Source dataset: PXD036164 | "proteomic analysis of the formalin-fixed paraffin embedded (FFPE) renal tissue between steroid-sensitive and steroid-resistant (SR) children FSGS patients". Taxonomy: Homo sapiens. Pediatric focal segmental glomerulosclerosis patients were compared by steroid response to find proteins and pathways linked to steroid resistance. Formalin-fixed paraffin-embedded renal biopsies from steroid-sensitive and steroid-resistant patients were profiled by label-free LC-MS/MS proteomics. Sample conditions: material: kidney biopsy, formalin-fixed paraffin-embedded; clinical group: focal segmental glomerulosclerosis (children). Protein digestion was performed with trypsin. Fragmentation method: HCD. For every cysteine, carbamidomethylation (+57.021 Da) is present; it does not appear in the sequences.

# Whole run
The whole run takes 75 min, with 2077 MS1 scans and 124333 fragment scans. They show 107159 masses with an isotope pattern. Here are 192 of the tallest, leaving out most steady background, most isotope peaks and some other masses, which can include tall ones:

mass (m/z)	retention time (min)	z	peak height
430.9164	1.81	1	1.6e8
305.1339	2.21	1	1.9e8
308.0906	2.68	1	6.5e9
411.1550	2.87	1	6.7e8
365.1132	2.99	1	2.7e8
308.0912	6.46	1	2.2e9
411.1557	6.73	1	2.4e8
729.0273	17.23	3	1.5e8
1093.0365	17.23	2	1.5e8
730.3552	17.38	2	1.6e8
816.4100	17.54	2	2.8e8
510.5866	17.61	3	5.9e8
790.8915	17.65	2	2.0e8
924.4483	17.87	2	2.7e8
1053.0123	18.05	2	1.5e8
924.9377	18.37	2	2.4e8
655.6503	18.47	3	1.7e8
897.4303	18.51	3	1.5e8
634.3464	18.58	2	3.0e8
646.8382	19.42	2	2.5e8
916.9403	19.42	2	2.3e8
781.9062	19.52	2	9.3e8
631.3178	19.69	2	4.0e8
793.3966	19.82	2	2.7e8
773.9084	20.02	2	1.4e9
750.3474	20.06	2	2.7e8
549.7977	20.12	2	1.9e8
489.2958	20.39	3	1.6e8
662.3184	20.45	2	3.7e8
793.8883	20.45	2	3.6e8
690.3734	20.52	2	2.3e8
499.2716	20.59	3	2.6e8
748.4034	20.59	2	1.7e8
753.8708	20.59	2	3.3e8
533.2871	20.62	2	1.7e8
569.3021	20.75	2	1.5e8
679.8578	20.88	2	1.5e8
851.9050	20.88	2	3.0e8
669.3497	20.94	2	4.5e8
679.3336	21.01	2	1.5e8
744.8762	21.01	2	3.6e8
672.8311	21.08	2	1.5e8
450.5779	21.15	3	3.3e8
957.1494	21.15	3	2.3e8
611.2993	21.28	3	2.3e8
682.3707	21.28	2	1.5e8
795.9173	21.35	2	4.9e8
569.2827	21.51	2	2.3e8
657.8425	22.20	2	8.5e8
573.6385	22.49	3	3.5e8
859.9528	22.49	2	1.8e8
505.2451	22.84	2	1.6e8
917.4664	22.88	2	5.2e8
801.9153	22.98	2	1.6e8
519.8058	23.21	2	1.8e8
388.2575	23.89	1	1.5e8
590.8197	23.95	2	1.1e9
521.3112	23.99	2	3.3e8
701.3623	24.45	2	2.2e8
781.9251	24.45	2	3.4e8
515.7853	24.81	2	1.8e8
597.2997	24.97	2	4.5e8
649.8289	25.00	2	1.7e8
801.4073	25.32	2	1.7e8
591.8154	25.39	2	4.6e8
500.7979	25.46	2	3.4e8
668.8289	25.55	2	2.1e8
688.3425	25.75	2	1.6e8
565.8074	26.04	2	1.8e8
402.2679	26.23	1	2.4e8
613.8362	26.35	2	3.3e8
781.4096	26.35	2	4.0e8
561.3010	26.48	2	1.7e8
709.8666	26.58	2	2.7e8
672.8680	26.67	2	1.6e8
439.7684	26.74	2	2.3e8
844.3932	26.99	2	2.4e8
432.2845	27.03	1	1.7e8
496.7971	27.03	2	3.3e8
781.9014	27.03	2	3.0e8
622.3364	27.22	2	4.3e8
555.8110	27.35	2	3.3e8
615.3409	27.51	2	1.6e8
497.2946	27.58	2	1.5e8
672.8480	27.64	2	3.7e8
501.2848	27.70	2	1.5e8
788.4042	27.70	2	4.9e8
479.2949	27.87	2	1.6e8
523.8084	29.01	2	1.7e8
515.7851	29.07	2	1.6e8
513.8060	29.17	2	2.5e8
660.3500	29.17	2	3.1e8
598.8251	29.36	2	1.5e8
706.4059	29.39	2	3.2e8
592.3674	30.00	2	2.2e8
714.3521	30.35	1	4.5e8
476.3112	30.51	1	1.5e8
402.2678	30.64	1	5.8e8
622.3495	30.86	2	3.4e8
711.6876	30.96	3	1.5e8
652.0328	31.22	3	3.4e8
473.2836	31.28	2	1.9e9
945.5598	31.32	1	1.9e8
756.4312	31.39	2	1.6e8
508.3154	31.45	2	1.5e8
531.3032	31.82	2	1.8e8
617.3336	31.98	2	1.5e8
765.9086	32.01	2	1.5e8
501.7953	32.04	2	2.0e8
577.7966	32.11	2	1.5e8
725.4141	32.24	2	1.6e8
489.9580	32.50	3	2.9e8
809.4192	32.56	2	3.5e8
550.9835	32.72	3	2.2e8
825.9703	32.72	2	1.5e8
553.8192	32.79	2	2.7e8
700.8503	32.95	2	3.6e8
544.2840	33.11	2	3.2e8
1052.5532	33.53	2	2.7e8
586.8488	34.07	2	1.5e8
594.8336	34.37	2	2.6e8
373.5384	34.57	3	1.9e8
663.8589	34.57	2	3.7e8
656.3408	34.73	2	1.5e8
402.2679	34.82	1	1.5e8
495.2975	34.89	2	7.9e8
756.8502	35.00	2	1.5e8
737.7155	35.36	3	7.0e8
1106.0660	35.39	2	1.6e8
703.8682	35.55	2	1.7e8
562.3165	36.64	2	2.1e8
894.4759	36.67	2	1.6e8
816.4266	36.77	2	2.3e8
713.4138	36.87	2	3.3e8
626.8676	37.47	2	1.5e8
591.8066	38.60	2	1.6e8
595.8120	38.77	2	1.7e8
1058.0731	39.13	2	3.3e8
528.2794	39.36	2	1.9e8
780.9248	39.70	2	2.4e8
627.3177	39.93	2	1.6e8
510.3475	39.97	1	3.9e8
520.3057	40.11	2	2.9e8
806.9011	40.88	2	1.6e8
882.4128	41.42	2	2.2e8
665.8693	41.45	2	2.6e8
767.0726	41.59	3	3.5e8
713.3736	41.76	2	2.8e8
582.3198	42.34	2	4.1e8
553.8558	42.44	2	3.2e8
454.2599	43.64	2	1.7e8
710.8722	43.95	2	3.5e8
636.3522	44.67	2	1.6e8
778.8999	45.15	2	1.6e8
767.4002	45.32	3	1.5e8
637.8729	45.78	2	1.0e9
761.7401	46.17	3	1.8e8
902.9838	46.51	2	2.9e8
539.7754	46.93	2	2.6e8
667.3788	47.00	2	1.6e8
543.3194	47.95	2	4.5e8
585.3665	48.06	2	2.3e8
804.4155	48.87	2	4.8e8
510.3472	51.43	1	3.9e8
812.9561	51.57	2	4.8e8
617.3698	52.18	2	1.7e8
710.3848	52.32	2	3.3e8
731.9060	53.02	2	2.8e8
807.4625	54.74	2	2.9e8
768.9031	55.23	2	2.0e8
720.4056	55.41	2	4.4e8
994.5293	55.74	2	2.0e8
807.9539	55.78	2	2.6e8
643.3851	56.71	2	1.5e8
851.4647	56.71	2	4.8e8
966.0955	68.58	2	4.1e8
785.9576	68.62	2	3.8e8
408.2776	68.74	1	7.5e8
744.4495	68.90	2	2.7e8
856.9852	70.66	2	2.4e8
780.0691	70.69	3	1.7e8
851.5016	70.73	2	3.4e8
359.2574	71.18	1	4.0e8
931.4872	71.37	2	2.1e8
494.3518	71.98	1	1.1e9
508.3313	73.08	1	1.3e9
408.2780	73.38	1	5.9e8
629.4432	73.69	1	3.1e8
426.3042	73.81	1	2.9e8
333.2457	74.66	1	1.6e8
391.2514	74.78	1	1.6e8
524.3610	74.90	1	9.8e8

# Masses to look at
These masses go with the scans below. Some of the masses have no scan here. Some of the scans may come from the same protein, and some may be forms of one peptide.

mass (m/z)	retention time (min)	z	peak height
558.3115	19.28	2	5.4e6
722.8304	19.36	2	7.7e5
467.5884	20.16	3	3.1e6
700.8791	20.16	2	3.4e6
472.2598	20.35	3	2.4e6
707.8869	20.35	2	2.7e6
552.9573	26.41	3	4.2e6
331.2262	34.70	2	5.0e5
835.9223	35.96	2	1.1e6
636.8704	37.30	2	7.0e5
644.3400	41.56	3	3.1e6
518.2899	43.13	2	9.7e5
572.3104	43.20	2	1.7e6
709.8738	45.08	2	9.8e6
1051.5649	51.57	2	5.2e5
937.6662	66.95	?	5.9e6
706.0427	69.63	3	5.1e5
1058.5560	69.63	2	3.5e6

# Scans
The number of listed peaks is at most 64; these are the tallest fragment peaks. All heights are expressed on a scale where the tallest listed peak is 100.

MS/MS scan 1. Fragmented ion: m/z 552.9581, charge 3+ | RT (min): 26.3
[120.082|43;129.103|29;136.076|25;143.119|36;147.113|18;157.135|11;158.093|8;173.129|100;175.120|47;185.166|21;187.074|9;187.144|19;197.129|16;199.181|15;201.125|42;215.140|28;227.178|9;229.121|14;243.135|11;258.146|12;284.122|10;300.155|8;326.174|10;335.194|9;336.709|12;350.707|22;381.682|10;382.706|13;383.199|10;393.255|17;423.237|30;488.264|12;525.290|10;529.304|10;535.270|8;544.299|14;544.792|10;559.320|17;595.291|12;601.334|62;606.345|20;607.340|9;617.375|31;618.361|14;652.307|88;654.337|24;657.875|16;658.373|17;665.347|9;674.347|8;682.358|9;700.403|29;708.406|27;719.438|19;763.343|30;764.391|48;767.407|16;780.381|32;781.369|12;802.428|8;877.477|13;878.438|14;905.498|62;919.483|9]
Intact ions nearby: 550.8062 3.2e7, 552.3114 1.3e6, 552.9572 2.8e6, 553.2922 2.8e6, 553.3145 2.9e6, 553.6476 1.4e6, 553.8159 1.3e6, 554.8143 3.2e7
Candidate sequences:
* VIK[Methyl]DFM[Oxidation]IQGGDFTR	0.60
* VIKD[Methyl]FM[Oxidation]IQGGDFTR	0.15
These differ only in where the modification sits.
Labelled peaks, taking the likeliest candidate: {"120.082": "immonium F", "158.093": "y1-NH3", "175.120": "y1", "185.166": "a2", "381.682": "y7-H2O 2+", "382.706": "b6 2+", "423.237": "y3", "595.291": "y5", "617.375": "b5", "652.307": "y6", "700.403": "b6-CH4SO", "763.343": "y7-NH3", "764.391": "b6", "877.477": "b7"}

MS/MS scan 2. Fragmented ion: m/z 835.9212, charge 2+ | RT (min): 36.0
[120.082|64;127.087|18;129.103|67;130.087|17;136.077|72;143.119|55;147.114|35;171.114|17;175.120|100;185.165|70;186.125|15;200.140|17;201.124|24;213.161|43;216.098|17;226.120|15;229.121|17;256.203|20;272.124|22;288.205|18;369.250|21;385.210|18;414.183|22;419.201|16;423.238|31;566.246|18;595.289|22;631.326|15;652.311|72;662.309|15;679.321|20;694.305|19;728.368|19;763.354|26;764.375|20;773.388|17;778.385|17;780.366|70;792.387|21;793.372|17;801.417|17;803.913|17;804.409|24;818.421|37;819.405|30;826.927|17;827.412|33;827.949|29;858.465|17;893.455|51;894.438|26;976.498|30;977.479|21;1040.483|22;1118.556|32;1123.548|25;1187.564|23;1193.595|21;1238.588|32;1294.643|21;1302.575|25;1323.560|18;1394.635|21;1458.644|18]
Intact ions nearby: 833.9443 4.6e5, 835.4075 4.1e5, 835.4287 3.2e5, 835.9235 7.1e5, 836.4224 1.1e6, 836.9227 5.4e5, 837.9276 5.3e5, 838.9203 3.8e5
Candidate sequences:
* VIK[Formyl]DFM[Oxidation]IQGGDFTR	0.90
Labelled peaks: {"120.082": "immonium F", "175.120": "y1", "185.165": "a2", "213.161": "b2", "369.250": "b3", "385.210": "internal IK[Formyl]D", "423.238": "y3", "595.289": "y5", "652.311": "y6", "763.354": "y7-NH3", "778.385": "b6", "780.366": "y7", "826.927": "parent-H2O 2+", "827.412": "parent-NH3 2+", "893.455": "y8", "1040.483": "y9", "1187.564": "y10", "1238.588": "y11-CH4SO", "1302.575": "y11"}

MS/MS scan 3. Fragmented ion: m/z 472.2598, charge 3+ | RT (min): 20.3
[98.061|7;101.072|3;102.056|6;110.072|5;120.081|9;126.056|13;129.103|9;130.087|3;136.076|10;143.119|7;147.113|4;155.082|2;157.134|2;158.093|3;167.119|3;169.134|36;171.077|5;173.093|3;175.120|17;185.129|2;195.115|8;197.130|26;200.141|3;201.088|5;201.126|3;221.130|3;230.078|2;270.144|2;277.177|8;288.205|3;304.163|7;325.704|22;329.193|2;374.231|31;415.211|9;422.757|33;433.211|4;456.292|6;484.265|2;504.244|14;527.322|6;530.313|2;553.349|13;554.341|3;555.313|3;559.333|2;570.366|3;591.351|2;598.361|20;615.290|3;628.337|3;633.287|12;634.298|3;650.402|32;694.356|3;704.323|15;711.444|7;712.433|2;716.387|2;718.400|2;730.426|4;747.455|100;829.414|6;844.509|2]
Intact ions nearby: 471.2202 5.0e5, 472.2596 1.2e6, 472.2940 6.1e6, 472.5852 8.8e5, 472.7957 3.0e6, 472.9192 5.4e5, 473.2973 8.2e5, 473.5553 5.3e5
Candidate sequences:
* AK[Methyl]LEAAIAEAEER	0.55
* AKLE[Methyl]AAIAEAEER	0.35
These differ only in where the modification sits.
Labelled peaks, taking the likeliest candidate: {"102.056": "immonium E", "158.093": "y1-NH3", "175.120": "y1", "197.130": "b2-NH3", "304.163": "y2", "433.211": "y3", "504.244": "y4", "527.322": "b5", "570.366": "a6", "598.361": "b6", "633.287": "y5", "704.323": "y6", "711.444": "b7"}

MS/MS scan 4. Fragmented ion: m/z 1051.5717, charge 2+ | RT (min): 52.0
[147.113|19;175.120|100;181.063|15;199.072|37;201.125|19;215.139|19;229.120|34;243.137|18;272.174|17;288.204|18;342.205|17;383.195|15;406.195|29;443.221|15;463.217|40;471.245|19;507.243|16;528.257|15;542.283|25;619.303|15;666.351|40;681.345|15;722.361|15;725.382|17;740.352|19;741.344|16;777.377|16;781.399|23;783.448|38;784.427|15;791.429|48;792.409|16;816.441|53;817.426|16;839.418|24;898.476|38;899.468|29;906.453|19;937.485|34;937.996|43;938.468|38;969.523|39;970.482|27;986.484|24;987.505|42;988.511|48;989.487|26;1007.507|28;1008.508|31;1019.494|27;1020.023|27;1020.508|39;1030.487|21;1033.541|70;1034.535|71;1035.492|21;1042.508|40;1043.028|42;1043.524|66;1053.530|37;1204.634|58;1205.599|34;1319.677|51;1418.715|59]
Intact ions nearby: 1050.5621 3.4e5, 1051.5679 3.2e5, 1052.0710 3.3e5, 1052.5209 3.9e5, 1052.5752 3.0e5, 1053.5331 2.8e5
Candidate sequences:
* VELEAK[Methyl]VDALNDEINFLR	0.90
Labelled peaks: {"175.120": "y1", "201.125": "a2", "229.120": "b2", "288.204": "y2", "342.205": "b3", "471.245": "b4", "542.283": "b5", "783.448": "b7", "791.429": "y6", "816.441": "y14 2+", "898.476": "b8", "906.453": "y7", "969.523": "b9", "1020.508": "y8", "1043.028": "parent-NH3 2+", "1043.524": "parent-NH3 2+ M+1", "1204.634": "y10", "1319.677": "y11", "1418.715": "y12"}

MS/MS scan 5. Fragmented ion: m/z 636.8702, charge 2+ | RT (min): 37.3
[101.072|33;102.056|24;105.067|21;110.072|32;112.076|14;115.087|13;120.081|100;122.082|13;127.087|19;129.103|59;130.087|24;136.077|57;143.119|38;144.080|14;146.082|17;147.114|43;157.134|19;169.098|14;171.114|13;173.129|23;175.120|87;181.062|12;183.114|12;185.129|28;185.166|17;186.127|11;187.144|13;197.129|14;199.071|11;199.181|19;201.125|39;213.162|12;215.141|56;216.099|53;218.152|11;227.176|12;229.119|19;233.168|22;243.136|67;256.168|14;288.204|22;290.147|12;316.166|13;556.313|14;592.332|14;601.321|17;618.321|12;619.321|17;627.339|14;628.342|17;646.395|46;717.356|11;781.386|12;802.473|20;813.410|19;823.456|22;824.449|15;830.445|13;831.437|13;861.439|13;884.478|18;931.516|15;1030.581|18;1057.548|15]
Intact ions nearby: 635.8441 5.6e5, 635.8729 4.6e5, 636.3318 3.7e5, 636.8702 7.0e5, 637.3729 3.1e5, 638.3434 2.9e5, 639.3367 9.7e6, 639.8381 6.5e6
Candidate sequences:
* IEVEK[Formyl]PFAIAK	0.90
Labelled peaks: {"102.056": "immonium E", "120.081": "immonium F", "129.103": "y1-H2O", "130.087": "y1-NH3", "147.114": "y1", "201.125": "y2-NH3", "215.141": "a2", "218.152": "y2", "243.136": "b2", "256.168": "internal AIA", "316.166": "internal PFA", "627.339": "b5", "628.342": "parent-NH3 2+", "646.395": "y6", "802.473": "y7", "931.516": "y8", "1030.581": "y9"}

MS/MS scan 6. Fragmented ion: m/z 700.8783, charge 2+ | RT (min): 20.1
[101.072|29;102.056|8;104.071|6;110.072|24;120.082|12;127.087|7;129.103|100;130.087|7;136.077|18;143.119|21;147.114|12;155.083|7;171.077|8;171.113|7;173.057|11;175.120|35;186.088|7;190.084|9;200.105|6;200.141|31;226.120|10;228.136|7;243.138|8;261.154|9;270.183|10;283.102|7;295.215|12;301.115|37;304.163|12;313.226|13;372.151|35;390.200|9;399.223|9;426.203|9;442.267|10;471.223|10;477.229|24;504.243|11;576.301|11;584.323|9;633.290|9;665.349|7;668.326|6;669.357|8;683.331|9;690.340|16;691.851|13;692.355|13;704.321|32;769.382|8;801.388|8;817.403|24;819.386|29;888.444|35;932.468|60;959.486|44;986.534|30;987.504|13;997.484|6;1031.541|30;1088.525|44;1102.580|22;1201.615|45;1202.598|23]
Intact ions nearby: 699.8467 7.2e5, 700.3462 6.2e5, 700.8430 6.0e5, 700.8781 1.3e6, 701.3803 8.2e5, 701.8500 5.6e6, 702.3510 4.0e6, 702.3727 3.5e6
Candidate sequences:
* AKLEAAIAEAEER	0.99
Labelled peaks: {"102.056": "immonium E", "175.120": "y1", "200.141": "b2", "295.215": "b3-H2O", "304.163": "y2", "313.226": "b3", "442.267": "b4", "504.243": "y4", "633.290": "y5", "665.349": "y12 2+", "692.355": "parent-NH3 2+", "704.321": "y6", "817.403": "y7", "888.444": "y8", "959.486": "y9", "1088.525": "y10", "1201.615": "y11"}
Likely co-fragmented peptide: DGQAVLENVSEGGK [z=2] - y1 147.114, b2 173.057, b3 301.115, b4 372.151, y4 390.200, b5 471.223, y6 576.301, y7 690.340, y8 819.386, y9 932.468, y10 1031.541, y11 1102.580

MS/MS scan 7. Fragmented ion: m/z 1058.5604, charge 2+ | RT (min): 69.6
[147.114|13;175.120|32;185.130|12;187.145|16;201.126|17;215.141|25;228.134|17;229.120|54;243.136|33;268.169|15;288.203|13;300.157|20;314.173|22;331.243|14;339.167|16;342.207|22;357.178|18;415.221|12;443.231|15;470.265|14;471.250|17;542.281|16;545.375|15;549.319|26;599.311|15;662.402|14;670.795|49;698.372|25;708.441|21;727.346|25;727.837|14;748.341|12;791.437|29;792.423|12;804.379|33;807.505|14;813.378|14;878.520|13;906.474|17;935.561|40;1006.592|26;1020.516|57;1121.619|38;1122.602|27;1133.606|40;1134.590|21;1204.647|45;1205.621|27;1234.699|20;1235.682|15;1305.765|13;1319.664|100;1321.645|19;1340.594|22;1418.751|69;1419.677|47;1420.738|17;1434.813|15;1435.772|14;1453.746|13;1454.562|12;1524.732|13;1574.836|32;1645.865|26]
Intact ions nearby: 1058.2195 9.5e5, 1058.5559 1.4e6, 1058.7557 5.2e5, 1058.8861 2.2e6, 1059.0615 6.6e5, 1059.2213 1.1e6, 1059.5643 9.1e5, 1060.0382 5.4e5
Relative to scan 4, the neutral mass is about 13.98 Da heavier. The peaks in common include that scan's b5, y1, y2, y6, y7, y8, y10 and y11.
Candidate sequences:
* VELEAK[Formyl]VDALNDEINFLR	0.90
Labelled peaks: {"175.120": "y1", "185.130": "internal AL", "201.126": "a2", "215.141": "internal EL-CO", "228.134": "internal AK[Formyl]", "229.120": "b2", "243.136": "internal EL", "288.203": "y2", "300.157": "internal DAL", "314.173": "internal LEA", "339.167": "internal EAK[Formyl]-H2O", "342.207": "b3", "357.178": "internal EAK[Formyl]", "470.265": "internal LEAK[Formyl]", "471.250": "b4", "542.281": "b5", "549.319": "y4", "662.402": "y5", "698.372": "b6", "791.437": "y6", "906.474": "y7", "1020.516": "y8", "1133.606": "y9", "1204.647": "y10", "1319.664": "y11", "1418.751": "y12", "1574.836": "y13", "1645.865": "y14"}

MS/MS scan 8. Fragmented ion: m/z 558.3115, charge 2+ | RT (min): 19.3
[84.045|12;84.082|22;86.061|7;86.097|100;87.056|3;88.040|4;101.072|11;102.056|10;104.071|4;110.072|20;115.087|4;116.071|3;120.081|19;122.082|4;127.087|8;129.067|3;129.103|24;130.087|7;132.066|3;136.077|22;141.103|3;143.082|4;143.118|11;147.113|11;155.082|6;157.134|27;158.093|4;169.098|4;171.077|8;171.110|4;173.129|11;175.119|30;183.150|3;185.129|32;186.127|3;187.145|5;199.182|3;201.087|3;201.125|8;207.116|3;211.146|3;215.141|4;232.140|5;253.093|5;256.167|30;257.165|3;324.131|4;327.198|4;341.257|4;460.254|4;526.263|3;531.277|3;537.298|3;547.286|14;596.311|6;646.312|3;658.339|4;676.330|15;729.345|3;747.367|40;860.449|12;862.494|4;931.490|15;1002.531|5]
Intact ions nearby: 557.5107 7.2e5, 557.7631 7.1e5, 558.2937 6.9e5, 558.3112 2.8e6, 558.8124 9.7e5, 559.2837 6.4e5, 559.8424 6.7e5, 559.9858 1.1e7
Candidate sequences:
* LAAIAESGVER	0.99
Labelled peaks: {"84.045": "immonium E-H2O", "86.097": "immonium L/I", "102.056": "immonium E", "115.087": "internal AA-CO", "143.082": "internal AA", "157.134": "a2", "158.093": "y1-NH3", "175.119": "y1", "185.129": "b2", "201.087": "internal AE", "256.167": "b3", "460.254": "y4", "547.286": "y5", "676.330": "y6", "747.367": "y7", "860.449": "y8", "931.490": "y9", "1002.531": "y10"}

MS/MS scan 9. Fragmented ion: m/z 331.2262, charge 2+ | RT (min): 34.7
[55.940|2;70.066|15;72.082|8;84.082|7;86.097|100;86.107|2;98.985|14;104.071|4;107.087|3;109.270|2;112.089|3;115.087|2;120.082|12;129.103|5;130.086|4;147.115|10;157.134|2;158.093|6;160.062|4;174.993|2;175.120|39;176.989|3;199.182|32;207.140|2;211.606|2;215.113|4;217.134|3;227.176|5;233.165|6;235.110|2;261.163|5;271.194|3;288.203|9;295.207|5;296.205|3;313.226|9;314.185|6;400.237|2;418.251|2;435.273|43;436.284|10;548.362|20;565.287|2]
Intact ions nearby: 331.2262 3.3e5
Candidate sequences: no confident match

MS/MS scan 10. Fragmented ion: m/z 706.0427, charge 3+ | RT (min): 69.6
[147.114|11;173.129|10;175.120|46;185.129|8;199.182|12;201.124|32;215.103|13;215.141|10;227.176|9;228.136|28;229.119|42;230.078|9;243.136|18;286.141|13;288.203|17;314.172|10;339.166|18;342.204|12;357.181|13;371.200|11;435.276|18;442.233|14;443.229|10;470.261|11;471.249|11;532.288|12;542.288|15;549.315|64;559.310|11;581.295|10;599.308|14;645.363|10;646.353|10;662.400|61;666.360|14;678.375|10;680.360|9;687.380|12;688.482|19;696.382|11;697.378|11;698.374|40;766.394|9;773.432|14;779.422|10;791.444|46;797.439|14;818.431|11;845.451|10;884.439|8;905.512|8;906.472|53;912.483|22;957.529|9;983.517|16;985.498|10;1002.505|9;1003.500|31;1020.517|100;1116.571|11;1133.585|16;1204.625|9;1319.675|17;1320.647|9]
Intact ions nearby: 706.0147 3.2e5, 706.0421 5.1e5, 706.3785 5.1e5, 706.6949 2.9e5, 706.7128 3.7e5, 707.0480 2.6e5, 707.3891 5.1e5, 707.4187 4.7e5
Same neutral mass as scan 7, at another charge and at about the same time. Shared peaks include that scan's y4, y5, y6, y7, y8, y9, y10 and y11.
Candidate sequences:
* VELEAK[Formyl]VDALNDEINFLR	0.90
Labelled peaks: {"175.120": "y1", "185.129": "internal AL", "201.124": "a2", "215.103": "internal VD", "215.141": "internal EL-CO", "228.136": "internal AK[Formyl]", "229.119": "b2", "230.078": "internal ND", "243.136": "internal EL", "286.141": "internal VDA", "288.203": "y2", "314.172": "internal LEA", "339.166": "internal EAK[Formyl]-H2O", "342.204": "b3", "357.181": "internal EAK[Formyl]", "435.276": "y3", "442.233": "internal AK[Formyl]VD", "470.261": "internal LEAK[Formyl]", "471.249": "b4", "532.288": "y4-NH3", "542.288": "b5", "549.315": "y4", "645.363": "y5-NH3", "662.400": "y5", "680.360": "b6-H2O", "698.374": "b6", "773.432": "y6-H2O", "779.422": "b7-H2O", "791.444": "y6", "797.439": "b7", "906.472": "y7", "912.483": "b8", "983.517": "b9", "1002.505": "y8-H2O", "1003.500": "y8-NH3", "1020.517": "y8", "1116.571": "y9-NH3", "1133.585": "y9", "1204.625": "y10", "1319.675": "y11"}

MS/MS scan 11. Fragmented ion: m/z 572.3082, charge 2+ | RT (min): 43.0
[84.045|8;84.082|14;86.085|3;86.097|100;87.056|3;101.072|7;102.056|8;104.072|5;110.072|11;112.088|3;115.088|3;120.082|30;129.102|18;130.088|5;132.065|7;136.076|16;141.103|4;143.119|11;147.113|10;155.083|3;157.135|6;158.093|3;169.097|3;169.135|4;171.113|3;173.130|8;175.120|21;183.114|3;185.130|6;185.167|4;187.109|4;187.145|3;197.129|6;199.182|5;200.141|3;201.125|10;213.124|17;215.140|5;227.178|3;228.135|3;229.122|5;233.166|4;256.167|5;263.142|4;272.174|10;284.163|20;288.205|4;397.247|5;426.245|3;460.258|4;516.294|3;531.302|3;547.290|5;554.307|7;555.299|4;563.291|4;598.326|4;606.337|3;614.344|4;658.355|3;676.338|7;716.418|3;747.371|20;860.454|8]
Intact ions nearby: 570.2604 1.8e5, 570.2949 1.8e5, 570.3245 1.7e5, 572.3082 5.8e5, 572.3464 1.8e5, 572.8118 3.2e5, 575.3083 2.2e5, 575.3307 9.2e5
Relative to scan 8, the neutral mass is about 27.99 Da heavier. Shared peaks include that scan's y1, y4, y5, y6, y7 and y8. Shifted by that mass: that scan's b2 to 213.124, b3 to 284.163.
Candidate sequences:
* [Formyl]-LAAIAESGVER	0.85
Labelled peaks: {"84.045": "immonium E-H2O", "86.097": "immonium L/I", "102.056": "immonium E", "112.088": "immonium R-NH3", "158.093": "y1-NH3", "175.120": "y1", "185.130": "a2", "201.125": "internal VE-CO", "213.124": "b2", "229.122": "internal VE", "256.167": "a3", "284.163": "b3", "397.247": "b4", "460.258": "y4", "547.290": "y5", "563.291": "parent-H2O 2+", "676.338": "y6", "747.371": "y7", "860.454": "y8"}

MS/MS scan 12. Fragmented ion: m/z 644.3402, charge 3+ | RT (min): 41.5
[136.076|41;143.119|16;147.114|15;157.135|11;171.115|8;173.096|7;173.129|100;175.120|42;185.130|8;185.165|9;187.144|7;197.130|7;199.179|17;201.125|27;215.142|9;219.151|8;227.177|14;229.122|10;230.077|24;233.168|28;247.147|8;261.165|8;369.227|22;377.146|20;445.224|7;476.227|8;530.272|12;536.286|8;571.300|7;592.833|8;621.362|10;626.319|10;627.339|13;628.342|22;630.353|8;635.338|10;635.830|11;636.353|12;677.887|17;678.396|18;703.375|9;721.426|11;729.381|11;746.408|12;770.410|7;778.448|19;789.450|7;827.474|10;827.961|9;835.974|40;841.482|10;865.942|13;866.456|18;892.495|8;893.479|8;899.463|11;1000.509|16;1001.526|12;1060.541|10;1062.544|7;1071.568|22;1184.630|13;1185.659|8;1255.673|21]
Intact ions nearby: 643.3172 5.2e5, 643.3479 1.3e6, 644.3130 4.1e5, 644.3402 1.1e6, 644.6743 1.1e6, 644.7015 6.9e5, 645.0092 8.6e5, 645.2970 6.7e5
Candidate sequences:
* TVDNFVALATGEK[Methyl]GFGYK	0.30
* TVDNFVALATGE[Methyl]KGFGYK	0.10
These differ only in where the modification sits.
Labelled peaks, taking the likeliest candidate: {"136.076": "immonium Y", "147.114": "y1", "173.129": "a2", "201.125": "b2", "377.146": "internal DNF", "536.286": "y10 2+", "628.342": "y12 2+", "865.942": "y16 2+", "899.463": "y8", "1000.509": "y9", "1071.568": "y10", "1184.630": "y11", "1255.673": "y12"}

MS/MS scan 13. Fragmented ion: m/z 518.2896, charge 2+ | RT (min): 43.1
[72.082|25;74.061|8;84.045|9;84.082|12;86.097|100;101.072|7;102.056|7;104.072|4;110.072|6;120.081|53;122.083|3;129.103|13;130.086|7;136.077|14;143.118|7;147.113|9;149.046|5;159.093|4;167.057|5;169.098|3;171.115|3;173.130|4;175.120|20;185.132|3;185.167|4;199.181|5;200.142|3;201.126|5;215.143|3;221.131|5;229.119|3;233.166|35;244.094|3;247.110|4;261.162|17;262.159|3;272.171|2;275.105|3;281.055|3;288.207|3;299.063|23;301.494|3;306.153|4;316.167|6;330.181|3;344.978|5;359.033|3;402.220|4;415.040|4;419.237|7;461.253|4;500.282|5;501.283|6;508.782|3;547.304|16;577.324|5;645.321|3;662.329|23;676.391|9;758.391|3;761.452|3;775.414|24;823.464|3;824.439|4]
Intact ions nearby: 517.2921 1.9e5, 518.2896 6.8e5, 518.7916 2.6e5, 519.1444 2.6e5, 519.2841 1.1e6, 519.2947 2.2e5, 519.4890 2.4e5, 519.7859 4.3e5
Candidate sequences:
* FLLDGAPFR	0.99
Labelled peaks: {"86.097": "immonium L/I", "120.081": "immonium F", "169.098": "internal AP", "175.120": "y1", "201.126": "internal LD-CO", "229.119": "internal LD", "233.166": "a2", "244.094": "internal DGA", "261.162": "b2", "316.167": "internal APF", "402.220": "y3-NH3", "419.237": "y3", "547.304": "y5", "662.329": "y6", "758.391": "y7-NH3", "775.414": "y7"}

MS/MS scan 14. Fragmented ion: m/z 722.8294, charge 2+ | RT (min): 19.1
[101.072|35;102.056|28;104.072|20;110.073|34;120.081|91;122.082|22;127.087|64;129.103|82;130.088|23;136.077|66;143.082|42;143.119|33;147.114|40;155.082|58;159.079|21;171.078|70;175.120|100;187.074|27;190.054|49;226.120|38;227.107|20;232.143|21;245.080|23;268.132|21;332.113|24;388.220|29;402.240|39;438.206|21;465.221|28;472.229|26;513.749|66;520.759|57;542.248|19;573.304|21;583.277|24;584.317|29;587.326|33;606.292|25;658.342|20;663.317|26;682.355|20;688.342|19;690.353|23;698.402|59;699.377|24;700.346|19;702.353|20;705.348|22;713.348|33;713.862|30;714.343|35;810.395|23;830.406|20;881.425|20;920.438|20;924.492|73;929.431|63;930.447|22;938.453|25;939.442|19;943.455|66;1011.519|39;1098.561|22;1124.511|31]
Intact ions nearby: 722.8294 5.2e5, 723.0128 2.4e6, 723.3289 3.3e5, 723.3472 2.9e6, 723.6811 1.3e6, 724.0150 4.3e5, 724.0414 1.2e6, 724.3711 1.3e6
Candidate sequences:
* [Acetyl]-M[Oxidation]DESPEPLQQGR	0.99
Labelled peaks: {"101.072": "immonium Q", "102.056": "immonium E", "175.120": "y1", "190.054": "b1", "232.143": "y2", "584.317": "y5-NH3", "698.402": "y6", "810.395": "y7-NH3", "924.492": "y8", "1011.519": "y9"}

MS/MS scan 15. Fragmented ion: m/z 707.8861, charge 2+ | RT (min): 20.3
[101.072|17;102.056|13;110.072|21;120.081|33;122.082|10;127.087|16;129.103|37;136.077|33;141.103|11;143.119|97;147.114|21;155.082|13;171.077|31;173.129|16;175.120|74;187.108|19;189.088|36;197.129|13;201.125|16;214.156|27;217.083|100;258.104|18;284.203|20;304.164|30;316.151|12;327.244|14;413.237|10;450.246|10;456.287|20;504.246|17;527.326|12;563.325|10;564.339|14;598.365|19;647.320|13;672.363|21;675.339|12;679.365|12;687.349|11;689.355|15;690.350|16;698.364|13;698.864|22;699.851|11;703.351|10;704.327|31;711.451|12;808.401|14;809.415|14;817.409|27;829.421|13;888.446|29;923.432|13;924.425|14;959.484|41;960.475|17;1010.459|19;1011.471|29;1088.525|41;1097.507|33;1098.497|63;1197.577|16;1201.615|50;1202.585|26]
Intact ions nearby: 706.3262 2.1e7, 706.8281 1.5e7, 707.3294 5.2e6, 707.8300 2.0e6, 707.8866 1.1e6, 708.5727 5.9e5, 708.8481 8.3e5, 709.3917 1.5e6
Against scan 6, this peptide measures about 14.02 Da heavier. Recurring here: scan 6's y2, y4, y6, y7, y8, y9, y10 and y11. Shifted by that mass, divided by the ion's charge: scan 6's b2 to 214.156, b3 to 327.244, b4 to 456.287, y12 2+ to 672.363.
Candidate sequences:
* AK[Methyl]LEAAIAEAEER	0.90
Labelled peaks: {"102.056": "immonium E", "175.120": "y1", "197.129": "b2-NH3", "214.156": "b2", "304.164": "y2", "327.244": "b3", "456.287": "b4", "504.246": "y4", "527.326": "b5", "598.365": "b6", "672.363": "y12 2+", "704.327": "y6", "711.451": "b7", "817.409": "y7", "888.446": "y8", "959.484": "y9", "1088.525": "y10", "1201.615": "y11"}

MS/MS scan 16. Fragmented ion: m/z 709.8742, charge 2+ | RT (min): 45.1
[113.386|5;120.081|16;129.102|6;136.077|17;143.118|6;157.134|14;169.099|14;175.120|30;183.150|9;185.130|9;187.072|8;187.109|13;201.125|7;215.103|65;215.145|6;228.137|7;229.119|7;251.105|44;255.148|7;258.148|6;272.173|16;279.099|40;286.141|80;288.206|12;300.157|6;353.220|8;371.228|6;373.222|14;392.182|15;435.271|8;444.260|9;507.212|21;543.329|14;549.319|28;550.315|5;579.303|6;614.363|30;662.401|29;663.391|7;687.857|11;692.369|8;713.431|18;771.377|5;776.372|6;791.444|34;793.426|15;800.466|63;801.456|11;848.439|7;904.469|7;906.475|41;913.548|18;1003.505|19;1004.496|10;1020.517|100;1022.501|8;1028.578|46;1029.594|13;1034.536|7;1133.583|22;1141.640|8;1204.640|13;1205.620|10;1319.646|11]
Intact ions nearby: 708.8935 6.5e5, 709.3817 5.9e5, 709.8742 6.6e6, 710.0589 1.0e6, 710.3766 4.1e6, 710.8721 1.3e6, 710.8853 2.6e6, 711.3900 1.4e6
Against scan 4, this peptide measures about 683.39 Da lighter. Recurring here: that scan's y1, y2, y6, y8 and y10.
Candidate sequences:
* VDALNDEINFLR	0.99
Labelled peaks: {"120.081": "immonium F", "157.134": "internal AL-CO", "175.120": "y1", "185.130": "internal AL", "187.072": "internal DA", "187.109": "a2", "215.103": "b2", "228.137": "internal LN", "258.148": "a3", "286.141": "b3", "288.206": "y2", "300.157": "internal DAL", "435.271": "y3", "549.319": "y4", "662.401": "y5", "791.444": "y6", "906.475": "y7", "1020.517": "y8", "1133.583": "y9", "1204.640": "y10", "1319.646": "y11"}
Likely co-fragmented peptide: DYIDISVAVATPR [z=2] - y2 272.173, b2 279.099, y3 373.222, b3 392.182, y4 444.260, b4 507.212, y5 543.329, y6 614.363, y7 713.431, y8 800.466, y9 913.548, y10 1028.578

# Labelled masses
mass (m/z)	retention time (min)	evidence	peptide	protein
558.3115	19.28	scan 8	LAAIAESGVER	PSMB6
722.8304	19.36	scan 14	[Acetyl]-M[Oxidation]DESPEPLQQGR	SLC26A1
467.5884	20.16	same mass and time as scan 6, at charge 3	AKLEAAIAEAEER	KRT7 (or a close relative)
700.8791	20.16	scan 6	AKLEAAIAEAEER	KRT7 (or a close relative)
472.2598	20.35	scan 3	AK[Methyl]LEAAIAEAEER (site uncertain)	KRT7 (or a close relative)
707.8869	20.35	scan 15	AK[Methyl]LEAAIAEAEER	KRT7 (or a close relative)
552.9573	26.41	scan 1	VIK[Methyl]DFM[Oxidation]IQGGDFTR (uncertain)	PPIB, if the peptide is right
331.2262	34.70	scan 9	unknown	-
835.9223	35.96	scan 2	VIK[Formyl]DFM[Oxidation]IQGGDFTR	PPIB
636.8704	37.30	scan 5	IEVEK[Formyl]PFAIAK	PPIB
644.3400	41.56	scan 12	TVDNFVALATGEK[Methyl]GFGYK (only a guess)	PPIB, if the peptide is right
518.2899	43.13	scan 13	FLLDGAPFR	GLB1L
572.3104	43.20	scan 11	[Formyl]-LAAIAESGVER	PSMB6
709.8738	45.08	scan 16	VDALNDEINFLR	KRT7 (or a close relative)
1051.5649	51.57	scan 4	VELEAK[Methyl]VDALNDEINFLR	KRT7 (or a close relative)
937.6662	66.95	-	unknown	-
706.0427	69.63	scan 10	VELEAK[Formyl]VDALNDEINFLR	KRT7 (or a close relative)
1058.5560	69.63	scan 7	VELEAK[Formyl]VDALNDEINFLR	KRT7 (or a close relative)

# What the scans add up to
- Scans 2 and 5: 2 peptides of Peptidyl-prolyl cis-trans isomerase B (PPIB, P23284). These scans cover residues 96-109 and 205-215 of its 216 residues. Scans 1 and 12 may belong here too.
- Scans 3, 4, 6, 7, 10, 15 and 16: 3 peptides of Keratin, type II cytoskeletal 7 (KRT7, P08729). These scans cover residues 209-226 and 330-342 of its 469 residues.